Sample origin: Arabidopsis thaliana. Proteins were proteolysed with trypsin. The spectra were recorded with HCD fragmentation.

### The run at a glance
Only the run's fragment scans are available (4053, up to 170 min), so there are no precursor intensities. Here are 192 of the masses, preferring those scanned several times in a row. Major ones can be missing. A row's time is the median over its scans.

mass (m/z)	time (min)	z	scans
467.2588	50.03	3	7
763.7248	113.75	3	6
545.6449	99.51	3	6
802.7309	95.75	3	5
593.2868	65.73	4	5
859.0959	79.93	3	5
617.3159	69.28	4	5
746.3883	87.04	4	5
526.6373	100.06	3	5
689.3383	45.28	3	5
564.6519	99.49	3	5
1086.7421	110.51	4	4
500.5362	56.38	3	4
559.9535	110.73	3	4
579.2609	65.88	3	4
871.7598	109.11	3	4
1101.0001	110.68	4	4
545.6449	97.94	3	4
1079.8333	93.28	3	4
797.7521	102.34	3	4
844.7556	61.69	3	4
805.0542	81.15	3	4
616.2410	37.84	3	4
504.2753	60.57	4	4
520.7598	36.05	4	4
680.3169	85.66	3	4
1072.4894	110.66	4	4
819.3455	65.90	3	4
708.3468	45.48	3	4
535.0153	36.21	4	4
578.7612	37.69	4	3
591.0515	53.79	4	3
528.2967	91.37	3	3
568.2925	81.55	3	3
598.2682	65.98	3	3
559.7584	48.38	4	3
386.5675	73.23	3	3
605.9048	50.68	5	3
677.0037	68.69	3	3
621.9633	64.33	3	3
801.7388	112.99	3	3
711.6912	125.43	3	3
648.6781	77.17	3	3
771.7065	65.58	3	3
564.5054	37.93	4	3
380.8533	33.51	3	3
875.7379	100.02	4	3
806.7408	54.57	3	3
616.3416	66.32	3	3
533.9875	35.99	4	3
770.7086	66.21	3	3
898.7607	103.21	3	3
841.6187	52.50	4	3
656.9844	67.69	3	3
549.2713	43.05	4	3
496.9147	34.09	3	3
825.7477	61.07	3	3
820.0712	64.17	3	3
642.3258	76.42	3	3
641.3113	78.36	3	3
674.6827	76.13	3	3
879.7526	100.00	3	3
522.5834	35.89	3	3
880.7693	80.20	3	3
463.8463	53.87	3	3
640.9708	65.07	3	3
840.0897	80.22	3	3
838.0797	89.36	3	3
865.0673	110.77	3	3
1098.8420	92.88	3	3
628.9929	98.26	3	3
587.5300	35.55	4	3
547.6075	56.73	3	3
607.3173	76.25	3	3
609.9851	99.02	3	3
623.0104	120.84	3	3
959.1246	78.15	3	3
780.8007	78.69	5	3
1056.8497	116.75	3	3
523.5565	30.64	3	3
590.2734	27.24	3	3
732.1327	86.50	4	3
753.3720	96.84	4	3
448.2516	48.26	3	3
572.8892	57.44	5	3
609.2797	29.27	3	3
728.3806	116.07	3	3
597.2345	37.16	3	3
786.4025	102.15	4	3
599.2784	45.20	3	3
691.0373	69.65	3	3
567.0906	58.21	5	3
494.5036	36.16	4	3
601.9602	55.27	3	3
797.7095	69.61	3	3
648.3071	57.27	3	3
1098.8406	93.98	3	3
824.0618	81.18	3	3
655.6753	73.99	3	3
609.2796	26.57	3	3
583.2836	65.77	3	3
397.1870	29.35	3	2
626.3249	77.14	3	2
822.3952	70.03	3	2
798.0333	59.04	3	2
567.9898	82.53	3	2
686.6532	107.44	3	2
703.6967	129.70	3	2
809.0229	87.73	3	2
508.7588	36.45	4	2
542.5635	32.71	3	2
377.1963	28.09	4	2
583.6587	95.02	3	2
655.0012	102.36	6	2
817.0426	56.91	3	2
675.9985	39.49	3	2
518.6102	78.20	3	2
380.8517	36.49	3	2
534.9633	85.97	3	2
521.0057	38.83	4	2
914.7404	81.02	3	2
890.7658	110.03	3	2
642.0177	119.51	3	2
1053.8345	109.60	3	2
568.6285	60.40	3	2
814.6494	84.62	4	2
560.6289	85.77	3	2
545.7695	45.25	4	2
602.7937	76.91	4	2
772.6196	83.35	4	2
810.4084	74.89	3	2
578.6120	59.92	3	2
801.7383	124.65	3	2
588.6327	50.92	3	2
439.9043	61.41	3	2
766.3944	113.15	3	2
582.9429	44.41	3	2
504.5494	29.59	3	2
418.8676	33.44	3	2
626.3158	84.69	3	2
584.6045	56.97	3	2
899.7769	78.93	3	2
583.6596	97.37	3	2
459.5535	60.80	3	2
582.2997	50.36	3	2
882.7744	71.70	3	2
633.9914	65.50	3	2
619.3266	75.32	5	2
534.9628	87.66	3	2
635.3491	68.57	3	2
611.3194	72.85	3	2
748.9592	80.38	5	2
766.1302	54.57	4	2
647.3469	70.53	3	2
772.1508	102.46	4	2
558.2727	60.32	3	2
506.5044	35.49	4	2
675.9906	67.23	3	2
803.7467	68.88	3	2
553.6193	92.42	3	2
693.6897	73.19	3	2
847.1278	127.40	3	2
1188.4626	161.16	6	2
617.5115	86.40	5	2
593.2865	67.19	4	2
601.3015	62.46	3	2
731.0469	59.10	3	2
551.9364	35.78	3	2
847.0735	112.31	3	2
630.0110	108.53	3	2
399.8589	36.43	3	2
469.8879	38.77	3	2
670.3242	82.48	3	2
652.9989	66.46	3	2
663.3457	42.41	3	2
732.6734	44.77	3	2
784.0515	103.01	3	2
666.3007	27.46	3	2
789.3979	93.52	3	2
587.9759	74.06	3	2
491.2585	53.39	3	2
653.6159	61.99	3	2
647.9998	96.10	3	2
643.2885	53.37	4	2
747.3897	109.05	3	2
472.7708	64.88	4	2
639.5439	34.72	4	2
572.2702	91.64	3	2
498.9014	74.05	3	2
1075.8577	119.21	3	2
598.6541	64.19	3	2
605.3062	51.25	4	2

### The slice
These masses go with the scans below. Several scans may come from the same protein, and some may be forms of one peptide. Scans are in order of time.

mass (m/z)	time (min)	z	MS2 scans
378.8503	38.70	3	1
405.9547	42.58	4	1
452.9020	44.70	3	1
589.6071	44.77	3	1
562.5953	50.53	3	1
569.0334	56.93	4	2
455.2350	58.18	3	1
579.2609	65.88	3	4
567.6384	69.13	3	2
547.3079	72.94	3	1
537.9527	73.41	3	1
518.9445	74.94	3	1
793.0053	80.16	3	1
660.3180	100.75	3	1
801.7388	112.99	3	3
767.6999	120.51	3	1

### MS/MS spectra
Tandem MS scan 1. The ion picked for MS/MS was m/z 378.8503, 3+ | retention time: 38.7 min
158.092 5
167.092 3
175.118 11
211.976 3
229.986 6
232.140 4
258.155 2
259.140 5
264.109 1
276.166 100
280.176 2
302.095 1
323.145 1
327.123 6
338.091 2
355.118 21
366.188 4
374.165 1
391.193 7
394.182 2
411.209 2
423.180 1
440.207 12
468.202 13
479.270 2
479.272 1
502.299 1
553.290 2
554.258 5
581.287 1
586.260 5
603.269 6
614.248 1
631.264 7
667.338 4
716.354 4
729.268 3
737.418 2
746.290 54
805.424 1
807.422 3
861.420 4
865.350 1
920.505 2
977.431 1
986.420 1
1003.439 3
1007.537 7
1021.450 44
Peptide: LC(+57.02)H(+57.02)IYDTR (highly likely, 85%)
Fragment matches:
m/z 276.166: y2+
m/z 1021.450: y7+
m/z 355.118: C(+57.02)H(+57.02) internal
m/z 468.202: b3+
m/z 440.207: a3+
m/z 175.118: y1+
m/z 391.193: y3+
m/z 631.264: C(+57.02)H(+57.02)IY internal
m/z 327.123: C(+57.02)H(+57.02)-CO internal
m/z 586.260: H(+57.02)IYD internal
m/z 158.092: y1-NH3+
m/z 554.258: y4+
m/z 259.140: y2-NH3+
m/z 667.338: y5+
m/z 861.420: y6+
m/z 1003.439: y7-H2O+
m/z 258.155: y2-H2O+
m/z 553.290: a4+
m/z 374.165: y3-NH3+
m/z 581.287: b4+

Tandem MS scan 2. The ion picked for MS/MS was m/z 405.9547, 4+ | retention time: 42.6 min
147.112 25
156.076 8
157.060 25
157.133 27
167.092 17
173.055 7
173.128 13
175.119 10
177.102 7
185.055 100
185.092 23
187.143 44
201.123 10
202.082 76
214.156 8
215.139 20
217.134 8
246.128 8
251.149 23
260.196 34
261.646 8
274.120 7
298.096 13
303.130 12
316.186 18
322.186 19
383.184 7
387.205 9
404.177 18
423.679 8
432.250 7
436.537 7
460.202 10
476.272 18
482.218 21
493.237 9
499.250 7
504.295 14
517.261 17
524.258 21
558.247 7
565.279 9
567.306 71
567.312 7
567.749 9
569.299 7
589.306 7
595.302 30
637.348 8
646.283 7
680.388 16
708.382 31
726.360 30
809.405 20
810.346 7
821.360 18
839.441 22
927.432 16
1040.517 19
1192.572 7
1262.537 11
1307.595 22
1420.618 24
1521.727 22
Peptide: VTLDHNGDH(+57.02)VSELK (less likely, 35%); VTLDH(+57.02)NGDHVSELK (less likely, 30%); VTLDHNGD(+57.02)HVSELK (less likely, 5%)
Same sequence; the site is what is uncertain.
Fragment matches for the first candidate:
m/z 260.196: y2+
m/z 147.112: y1+
m/z 1521.727: y13+
m/z 1307.595: y11+
m/z 476.272: y4+
m/z 173.128: a2+
m/z 201.123: b2+
m/z 436.537: y11+++
m/z 1192.572: y10+

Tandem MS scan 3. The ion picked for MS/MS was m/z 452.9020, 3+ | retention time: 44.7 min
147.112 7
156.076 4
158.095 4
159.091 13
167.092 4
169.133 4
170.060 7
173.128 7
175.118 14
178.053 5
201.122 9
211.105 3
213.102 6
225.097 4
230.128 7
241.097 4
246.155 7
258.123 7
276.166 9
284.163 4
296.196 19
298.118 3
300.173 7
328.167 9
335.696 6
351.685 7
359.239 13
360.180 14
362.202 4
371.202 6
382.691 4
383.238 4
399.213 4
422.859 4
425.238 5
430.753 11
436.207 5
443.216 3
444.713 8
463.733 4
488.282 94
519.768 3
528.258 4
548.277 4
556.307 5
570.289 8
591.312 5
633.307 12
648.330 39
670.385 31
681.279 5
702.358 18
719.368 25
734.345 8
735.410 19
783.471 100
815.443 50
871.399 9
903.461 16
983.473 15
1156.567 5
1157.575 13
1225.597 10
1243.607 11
Peptide: LSTALHTFDSHK (highly likely, 90%)
Fragment matches:
m/z 633.307: y5+
m/z 1243.607: y11+
m/z 1225.597: y11-H2O+
m/z 871.399: y7+
m/z 201.122: b2+
m/z 734.345: y6+
m/z 173.128: a2+
m/z 147.112: y1+
m/z 371.202: y3+
m/z 436.207: y7++
m/z 1156.567: y10+
m/z 284.163: b3-H2O+
m/z 528.258: y9++

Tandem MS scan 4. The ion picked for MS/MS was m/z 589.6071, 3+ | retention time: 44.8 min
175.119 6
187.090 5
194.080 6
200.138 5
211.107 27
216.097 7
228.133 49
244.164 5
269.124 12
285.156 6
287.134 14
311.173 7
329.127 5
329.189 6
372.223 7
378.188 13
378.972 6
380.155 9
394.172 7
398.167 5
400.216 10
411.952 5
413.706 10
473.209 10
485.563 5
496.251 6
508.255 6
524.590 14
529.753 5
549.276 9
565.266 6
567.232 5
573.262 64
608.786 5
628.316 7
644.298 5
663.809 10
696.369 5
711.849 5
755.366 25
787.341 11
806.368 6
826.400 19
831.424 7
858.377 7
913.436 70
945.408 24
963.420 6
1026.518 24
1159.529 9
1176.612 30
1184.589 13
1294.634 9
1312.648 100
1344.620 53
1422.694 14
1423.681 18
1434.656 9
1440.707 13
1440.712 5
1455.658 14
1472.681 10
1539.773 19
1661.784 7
Peptide: QSELEAEASTVSDGTSR (about even, 50%)
Fragment matches:
m/z 945.408: b9+
m/z 787.341: b7+
m/z 858.377: b8+
m/z 216.097: b2+
m/z 175.119: y1+
m/z 963.420: y10-NH3+

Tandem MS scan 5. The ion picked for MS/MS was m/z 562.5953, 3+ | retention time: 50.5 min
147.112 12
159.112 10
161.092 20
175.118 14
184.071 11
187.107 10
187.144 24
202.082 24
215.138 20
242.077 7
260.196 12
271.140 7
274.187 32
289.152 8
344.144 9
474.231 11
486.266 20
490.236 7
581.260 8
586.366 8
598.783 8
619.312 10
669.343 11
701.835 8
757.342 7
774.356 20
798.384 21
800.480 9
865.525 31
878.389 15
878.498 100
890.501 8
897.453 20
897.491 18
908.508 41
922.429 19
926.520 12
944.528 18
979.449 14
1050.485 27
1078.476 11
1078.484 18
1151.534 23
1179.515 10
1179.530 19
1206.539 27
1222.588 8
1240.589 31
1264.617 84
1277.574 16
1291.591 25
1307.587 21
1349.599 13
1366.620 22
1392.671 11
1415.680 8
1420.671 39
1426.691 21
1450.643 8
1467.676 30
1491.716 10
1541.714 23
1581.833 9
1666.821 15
Peptide: GSDSVEDVVETQHQR (highly likely, 90%)
Fragment matches:
m/z 1240.589: y10+
m/z 1541.714: y13+
m/z 1426.691: y12+
m/z 798.384: y6+
m/z 897.453: y7+
m/z 175.118: y1+
m/z 669.343: y5+
m/z 1222.588: y10-H2O+
m/z 242.077: b3-H2O+

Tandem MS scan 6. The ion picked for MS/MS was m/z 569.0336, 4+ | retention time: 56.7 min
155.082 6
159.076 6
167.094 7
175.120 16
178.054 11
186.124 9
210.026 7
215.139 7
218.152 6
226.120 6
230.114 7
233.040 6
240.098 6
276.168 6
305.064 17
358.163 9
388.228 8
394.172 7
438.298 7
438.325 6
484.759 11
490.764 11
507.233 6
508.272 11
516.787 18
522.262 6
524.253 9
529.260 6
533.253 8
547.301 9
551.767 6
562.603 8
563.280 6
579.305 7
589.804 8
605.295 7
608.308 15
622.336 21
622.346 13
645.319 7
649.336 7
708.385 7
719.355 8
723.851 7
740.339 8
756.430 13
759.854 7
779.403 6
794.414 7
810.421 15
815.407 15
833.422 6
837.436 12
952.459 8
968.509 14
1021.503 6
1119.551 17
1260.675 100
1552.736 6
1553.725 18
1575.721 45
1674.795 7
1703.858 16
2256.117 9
Peptide: (+57.02)-KLEDIVPSSHNC(+57.02)DVPHVNR (less likely, 15%); KLEDIVPSSH(+57.02)NC(+57.02)DVPHVNR (less likely, 10%); K(+57.02)LEDIVPSSHNC(+57.02)DVPHVNR (less likely, 5%)
Same sequence; the site is what is uncertain.
Fragment matches for the first candidate:
m/z 175.120: y1+
m/z 622.346: y5+
m/z 508.272: y4-NH3+
m/z 186.124: b1+
m/z 388.228: y3+
m/z 719.355: b12++
m/z 759.854: y13++
m/z 1552.736: b13+

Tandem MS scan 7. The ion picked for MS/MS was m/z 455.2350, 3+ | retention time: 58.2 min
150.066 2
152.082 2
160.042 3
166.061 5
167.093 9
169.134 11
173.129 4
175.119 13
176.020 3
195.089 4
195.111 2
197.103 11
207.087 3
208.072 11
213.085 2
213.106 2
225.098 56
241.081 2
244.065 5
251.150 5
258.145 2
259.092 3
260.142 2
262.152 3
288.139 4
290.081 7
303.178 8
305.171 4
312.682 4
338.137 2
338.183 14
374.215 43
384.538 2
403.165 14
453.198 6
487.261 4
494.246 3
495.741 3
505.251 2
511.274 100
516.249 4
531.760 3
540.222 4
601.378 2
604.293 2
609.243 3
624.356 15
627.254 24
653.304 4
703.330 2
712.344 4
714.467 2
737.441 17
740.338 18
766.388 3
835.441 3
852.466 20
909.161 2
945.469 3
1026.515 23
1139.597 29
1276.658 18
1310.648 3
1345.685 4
Peptide: not identified

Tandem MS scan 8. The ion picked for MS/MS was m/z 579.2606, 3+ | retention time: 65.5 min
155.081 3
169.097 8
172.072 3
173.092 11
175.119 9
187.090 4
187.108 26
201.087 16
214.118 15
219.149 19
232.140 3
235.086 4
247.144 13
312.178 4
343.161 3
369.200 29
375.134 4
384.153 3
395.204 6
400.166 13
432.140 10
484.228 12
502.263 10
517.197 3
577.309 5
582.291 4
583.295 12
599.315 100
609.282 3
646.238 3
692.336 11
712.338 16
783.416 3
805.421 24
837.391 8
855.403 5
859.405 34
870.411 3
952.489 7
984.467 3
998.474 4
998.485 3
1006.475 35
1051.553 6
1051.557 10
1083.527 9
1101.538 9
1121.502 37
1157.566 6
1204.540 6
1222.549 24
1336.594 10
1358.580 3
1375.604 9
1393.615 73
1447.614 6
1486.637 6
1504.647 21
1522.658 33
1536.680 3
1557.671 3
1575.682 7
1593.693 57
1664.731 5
Peptide: AAAEGNTDFFEVDH(+57.02)R (more likely than not, 70%)
Fragment matches:
m/z 1393.615: y11+
m/z 1593.693: y13+
m/z 1121.502: y8+
m/z 1006.475: y7+
m/z 859.405: y6+
m/z 1522.658: y12+
m/z 369.200: y2+
m/z 1222.549: y9+
m/z 1504.647: y12-H2O+
m/z 201.087: AE internal
m/z 712.338: y5+
m/z 214.118: b3+
m/z 583.295: y4+
m/z 484.228: y3+
m/z 173.092: AE-CO internal
m/z 1336.594: y10+
m/z 175.119: y1+
m/z 1375.604: y11-H2O+
m/z 1575.682: y13-H2O+
m/z 1204.540: y9-H2O+
m/z 1664.731: y14+
m/z 343.161: b4+
m/z 172.072: GN internal

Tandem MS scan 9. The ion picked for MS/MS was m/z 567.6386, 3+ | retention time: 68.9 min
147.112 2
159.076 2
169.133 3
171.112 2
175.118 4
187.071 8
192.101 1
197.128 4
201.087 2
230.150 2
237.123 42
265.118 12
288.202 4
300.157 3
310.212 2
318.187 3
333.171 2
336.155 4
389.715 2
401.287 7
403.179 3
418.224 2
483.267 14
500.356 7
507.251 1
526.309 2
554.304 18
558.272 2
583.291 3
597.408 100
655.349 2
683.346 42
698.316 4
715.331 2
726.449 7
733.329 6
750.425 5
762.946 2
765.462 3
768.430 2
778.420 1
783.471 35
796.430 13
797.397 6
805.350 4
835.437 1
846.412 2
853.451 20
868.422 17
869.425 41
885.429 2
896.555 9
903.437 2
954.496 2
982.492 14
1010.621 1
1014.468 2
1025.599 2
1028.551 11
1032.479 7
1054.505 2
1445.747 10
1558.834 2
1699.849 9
Peptide: unidentified

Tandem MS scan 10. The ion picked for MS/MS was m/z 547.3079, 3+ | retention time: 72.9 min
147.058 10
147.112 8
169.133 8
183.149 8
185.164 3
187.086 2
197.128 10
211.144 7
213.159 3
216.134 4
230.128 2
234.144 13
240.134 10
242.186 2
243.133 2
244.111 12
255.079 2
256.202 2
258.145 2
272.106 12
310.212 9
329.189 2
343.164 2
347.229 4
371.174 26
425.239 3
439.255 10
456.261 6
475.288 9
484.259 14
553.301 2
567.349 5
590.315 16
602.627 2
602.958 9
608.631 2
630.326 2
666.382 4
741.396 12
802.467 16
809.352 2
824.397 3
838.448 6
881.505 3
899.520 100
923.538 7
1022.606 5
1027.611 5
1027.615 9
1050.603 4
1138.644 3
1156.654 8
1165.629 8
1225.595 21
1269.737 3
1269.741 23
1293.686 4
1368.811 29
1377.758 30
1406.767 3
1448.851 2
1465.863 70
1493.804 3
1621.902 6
Peptide: (+43.01)-MPVLEKPLVDQLSK (more likely than not, 80%)
Fragment matches:
m/z 899.520: y8+
m/z 1465.863: y13+
m/z 1368.811: y12+
m/z 371.174: b3+
m/z 1269.741: y11+
m/z 802.467: y7+
m/z 590.315: y5+
m/z 484.259: b4+
m/z 234.144: y2+
m/z 272.106: b2+
m/z 741.396: b6+
m/z 244.111: a2+
m/z 147.058: a1+
m/z 197.128: PV internal
m/z 240.134: EK-H2O internal
m/z 439.255: PVLE internal
m/z 310.212: PVL internal
m/z 475.288: y4+
m/z 1027.615: y9+
m/z 183.149: PL-CO internal
m/z 169.133: PV-CO internal
m/z 147.112: y1+
m/z 1165.629: b10+
m/z 1156.654: y10+
m/z 211.144: PL internal
m/z 838.448: b7+
m/z 456.261: a4+
m/z 567.349: PVLEK internal
m/z 1022.606: a9+
m/z 1050.603: b9+
m/z 1293.686: b11+
m/z 216.134: y2-H2O+
m/z 347.229: y3+
m/z 666.382: PLVDQL internal
m/z 213.159: VL internal
m/z 185.164: VL-CO internal
m/z 425.239: PLVD internal
m/z 1406.767: b12+
m/z 881.505: y8-H2O+
m/z 1138.644: y10-H2O+
m/z 1493.804: b13+
m/z 243.133: LE internal
m/z 258.145: EK internal
m/z 553.301: PLVDQ internal
m/z 343.164: VDQ internal

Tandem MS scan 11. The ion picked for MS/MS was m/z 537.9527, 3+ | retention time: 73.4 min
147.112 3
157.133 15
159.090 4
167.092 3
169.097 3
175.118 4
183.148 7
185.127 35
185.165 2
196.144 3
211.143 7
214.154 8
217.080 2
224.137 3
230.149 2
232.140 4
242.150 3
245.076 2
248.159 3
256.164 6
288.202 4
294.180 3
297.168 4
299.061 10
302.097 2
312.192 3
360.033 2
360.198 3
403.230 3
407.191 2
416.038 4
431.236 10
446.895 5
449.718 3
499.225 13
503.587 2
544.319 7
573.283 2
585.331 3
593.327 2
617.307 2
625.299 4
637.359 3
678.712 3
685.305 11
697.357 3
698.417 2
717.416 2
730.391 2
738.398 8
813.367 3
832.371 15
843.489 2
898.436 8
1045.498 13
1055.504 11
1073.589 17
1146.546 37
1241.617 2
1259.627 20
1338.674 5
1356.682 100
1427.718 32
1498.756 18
Peptide: IAAPLTFC(+57.02)H(+57.02)IAQGR (highly likely, 90%)
Fragment matches:
m/z 1356.682: y11+
m/z 1146.546: y9+
m/z 185.127: b2+
m/z 1427.718: y12+
m/z 1259.627: y10+
m/z 1498.756: y13+
m/z 157.133: a2+
m/z 1045.498: y8+
m/z 431.236: y4+
m/z 898.436: y7+
m/z 738.398: y6+
m/z 183.148: PL-CO internal
m/z 211.143: PL internal
m/z 544.319: y5+
m/z 256.164: b3+
m/z 1338.674: y11-H2O+
m/z 175.118: y1+
m/z 232.140: y2+
m/z 449.718: y7++
m/z 294.180: PLT-H2O internal
m/z 169.097: AP internal
m/z 813.367: PLTFC(+57.02)H(+57.02) internal
m/z 360.198: y3+
m/z 312.192: PLT internal
m/z 1241.617: y10-H2O+

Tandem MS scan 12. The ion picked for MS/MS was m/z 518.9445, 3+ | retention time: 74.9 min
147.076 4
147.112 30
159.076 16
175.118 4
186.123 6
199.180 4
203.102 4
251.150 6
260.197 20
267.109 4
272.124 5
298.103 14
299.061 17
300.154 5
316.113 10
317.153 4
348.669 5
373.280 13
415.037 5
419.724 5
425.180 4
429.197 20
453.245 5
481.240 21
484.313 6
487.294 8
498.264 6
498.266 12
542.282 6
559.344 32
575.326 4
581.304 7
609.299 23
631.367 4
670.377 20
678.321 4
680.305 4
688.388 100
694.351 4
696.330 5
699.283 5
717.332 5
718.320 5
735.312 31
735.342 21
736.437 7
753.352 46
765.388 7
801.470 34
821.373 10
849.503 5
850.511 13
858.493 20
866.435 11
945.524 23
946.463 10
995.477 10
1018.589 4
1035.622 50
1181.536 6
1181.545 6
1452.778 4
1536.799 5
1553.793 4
Peptide: SQ(+0.98)TWHLLAEDILK (less likely, 35%)
Fragment matches:
m/z 688.388: y6+
m/z 801.470: y7+
m/z 147.112: y1+
m/z 260.197: y2+
m/z 670.377: y6-H2O+
m/z 429.197: LAED internal
m/z 298.103: AED-H2O internal
m/z 373.280: y3+
m/z 316.113: AED internal

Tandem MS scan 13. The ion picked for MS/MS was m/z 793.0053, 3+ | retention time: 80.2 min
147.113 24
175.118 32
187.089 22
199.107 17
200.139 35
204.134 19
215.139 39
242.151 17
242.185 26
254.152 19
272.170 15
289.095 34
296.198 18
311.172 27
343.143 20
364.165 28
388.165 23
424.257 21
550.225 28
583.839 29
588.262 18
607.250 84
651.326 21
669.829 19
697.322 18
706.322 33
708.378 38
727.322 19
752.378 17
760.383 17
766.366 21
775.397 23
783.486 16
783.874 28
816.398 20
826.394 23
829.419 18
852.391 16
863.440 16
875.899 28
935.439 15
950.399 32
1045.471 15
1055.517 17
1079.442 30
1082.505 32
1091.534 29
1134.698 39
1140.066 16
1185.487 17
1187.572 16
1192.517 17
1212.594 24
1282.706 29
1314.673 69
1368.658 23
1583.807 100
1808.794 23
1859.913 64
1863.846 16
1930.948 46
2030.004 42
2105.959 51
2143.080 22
Peptide: (+43.01)-NMVGPGQVDDELEDEVGGEC(+57.02)GK (highly likely, 85%)
Fragment matches:
m/z 607.250: y6+
m/z 289.095: b2+
m/z 706.322: y7+
m/z 950.399: y9+
m/z 1079.442: y10+
m/z 364.165: y3+
m/z 550.225: y5+
m/z 311.172: VGPG internal
m/z 147.113: y1+
m/z 388.165: b3+
m/z 826.394: b8+
m/z 204.134: y2+
m/z 254.152: VGP internal
m/z 727.322: b7+
m/z 1192.517: y11+
m/z 1185.487: b11+

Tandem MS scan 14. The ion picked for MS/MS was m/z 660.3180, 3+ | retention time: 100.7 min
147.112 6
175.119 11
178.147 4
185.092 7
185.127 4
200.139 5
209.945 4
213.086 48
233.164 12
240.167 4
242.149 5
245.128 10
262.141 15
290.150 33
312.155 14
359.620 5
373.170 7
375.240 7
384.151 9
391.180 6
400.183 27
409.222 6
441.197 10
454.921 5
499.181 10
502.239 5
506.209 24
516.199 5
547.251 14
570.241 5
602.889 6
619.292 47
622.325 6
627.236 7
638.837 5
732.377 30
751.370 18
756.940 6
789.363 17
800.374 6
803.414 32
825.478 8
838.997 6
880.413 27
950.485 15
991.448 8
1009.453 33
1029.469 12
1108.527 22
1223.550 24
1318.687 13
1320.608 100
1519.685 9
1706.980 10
Peptide: AAFIGPNDDQFAILDEDK (almost certain, 99%)
Fragment matches:
m/z 619.292: y5+
m/z 290.150: b3+
m/z 803.414: y7+
m/z 732.377: y6+
m/z 506.209: y4+
m/z 262.141: y2+
m/z 950.485: y8+
m/z 1029.469: b10+
m/z 384.151: GPND internal
m/z 1519.685: y13+
m/z 373.170: y3-H2O+
m/z 391.180: y3+
m/z 147.112: y1+

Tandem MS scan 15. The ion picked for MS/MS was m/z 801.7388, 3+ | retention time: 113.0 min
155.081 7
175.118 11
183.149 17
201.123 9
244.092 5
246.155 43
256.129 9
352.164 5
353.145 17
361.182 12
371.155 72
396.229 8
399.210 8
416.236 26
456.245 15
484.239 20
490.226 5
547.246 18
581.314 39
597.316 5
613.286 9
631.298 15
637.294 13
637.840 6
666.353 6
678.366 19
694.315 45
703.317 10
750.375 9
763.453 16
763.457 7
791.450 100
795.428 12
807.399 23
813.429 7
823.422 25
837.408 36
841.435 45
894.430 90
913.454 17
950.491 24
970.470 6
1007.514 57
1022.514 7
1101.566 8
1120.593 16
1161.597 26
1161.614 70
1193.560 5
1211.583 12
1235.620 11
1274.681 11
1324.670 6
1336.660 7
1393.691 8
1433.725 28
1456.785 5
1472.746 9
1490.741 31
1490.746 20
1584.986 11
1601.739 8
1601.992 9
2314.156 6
Peptide: no reliable match

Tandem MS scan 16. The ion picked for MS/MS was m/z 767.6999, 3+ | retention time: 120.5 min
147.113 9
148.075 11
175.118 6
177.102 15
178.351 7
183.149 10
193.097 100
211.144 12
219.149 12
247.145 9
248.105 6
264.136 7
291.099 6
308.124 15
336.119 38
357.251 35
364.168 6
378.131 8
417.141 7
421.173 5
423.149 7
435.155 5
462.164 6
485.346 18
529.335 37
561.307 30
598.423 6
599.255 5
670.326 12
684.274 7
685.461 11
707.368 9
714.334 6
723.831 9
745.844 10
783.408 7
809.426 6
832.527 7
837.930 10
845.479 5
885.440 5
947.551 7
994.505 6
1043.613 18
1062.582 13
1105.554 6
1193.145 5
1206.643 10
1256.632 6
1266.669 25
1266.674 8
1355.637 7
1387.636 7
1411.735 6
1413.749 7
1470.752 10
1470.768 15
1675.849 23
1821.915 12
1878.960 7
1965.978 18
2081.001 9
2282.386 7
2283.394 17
Peptide: (+57.02)-YDSGFGFGFGFDDFSIKPIK (about even, 60%); YD(+57.02)SGFGFGFGFDDFSIKPIK (less likely, 10%)
Same sequence; the site is what is uncertain.
Fragment matches for the first candidate:
m/z 193.097: a1+
m/z 336.119: b2+
m/z 357.251: y3+
m/z 485.346: y4+
m/z 1965.978: y18+
m/z 308.124: a2+
m/z 1470.768: y13+
m/z 1062.582: y9+
m/z 1821.915: y16+
m/z 211.144: PI internal
m/z 685.461: y6+
m/z 837.930: y15++
m/z 183.149: PI-CO internal
m/z 707.368: y12++
m/z 2081.001: y19+
m/z 147.113: y1+
m/z 1266.674: y11+
m/z 378.131: FDD internal
m/z 423.149: b3+
m/z 684.274: b6+
m/z 1878.960: y17+
m/z 832.527: y7+
m/z 947.551: y8+
m/z 1413.749: y12+
m/z 598.423: y5+
m/z 462.164: b4-H2O+
m/z 809.426: y14++

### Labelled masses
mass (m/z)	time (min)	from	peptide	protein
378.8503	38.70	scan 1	LC(+57.02)H(+57.02)IYDTR	TPLATE
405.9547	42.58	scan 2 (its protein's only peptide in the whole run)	VTLDHNGDH(+57.02)VSELK (only a guess)	SAP130A, if the peptide is right (rests on one peptide)
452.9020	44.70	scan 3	LSTALHTFDSHK	MSI1
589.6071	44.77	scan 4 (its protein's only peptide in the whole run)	QSELEAEASTVSDGTSR (uncertain)	En/Spm-like transposon protein (Q9SJ82), if the peptide is right (rests on one peptide)
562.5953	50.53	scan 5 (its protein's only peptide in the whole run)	GSDSVEDVVETQHQR	SNL2 (rests on one peptide)
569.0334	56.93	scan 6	(+57.02)-KLEDIVPSSHNC(+57.02)DVPHVNR (only a guess)	ELF5A-2 (or a close relative), if the peptide is right
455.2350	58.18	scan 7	unlabelled	-
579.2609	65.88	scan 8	AAAEGNTDFFEVDH(+57.02)R (uncertain)	hypothetical protein (A0A178UDG0), if the peptide is right
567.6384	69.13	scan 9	unlabelled	-
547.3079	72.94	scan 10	(+43.01)-MPVLEKPLVDQLSK (uncertain)	Calcium-binding EF hand family protein (A0A654ECX6), if the peptide is right
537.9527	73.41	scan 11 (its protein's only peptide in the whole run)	IAAPLTFC(+57.02)H(+57.02)IAQGR	At3g57360 (Q6DBN3) (rests on one peptide)
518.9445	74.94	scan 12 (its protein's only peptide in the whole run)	SQ(+0.98)TWHLLAEDILK (only a guess)	F10O5.11, if the peptide is right (rests on one peptide)
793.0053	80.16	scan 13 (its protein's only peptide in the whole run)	(+43.01)-NMVGPGQVDDELEDEVGGEC(+57.02)GK	DRT111 (rests on one peptide)
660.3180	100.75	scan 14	AAFIGPNDDQFAILDEDK	Transducin/WD40 repeat-like superfamily protein (A0A654FHP1)
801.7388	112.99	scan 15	unlabelled	-
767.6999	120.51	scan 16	(+57.02)-YDSGFGFGFGFDDFSIKPIK (uncertain)	Calcium-binding EF hand family protein (A0A654ECX6), if the peptide is right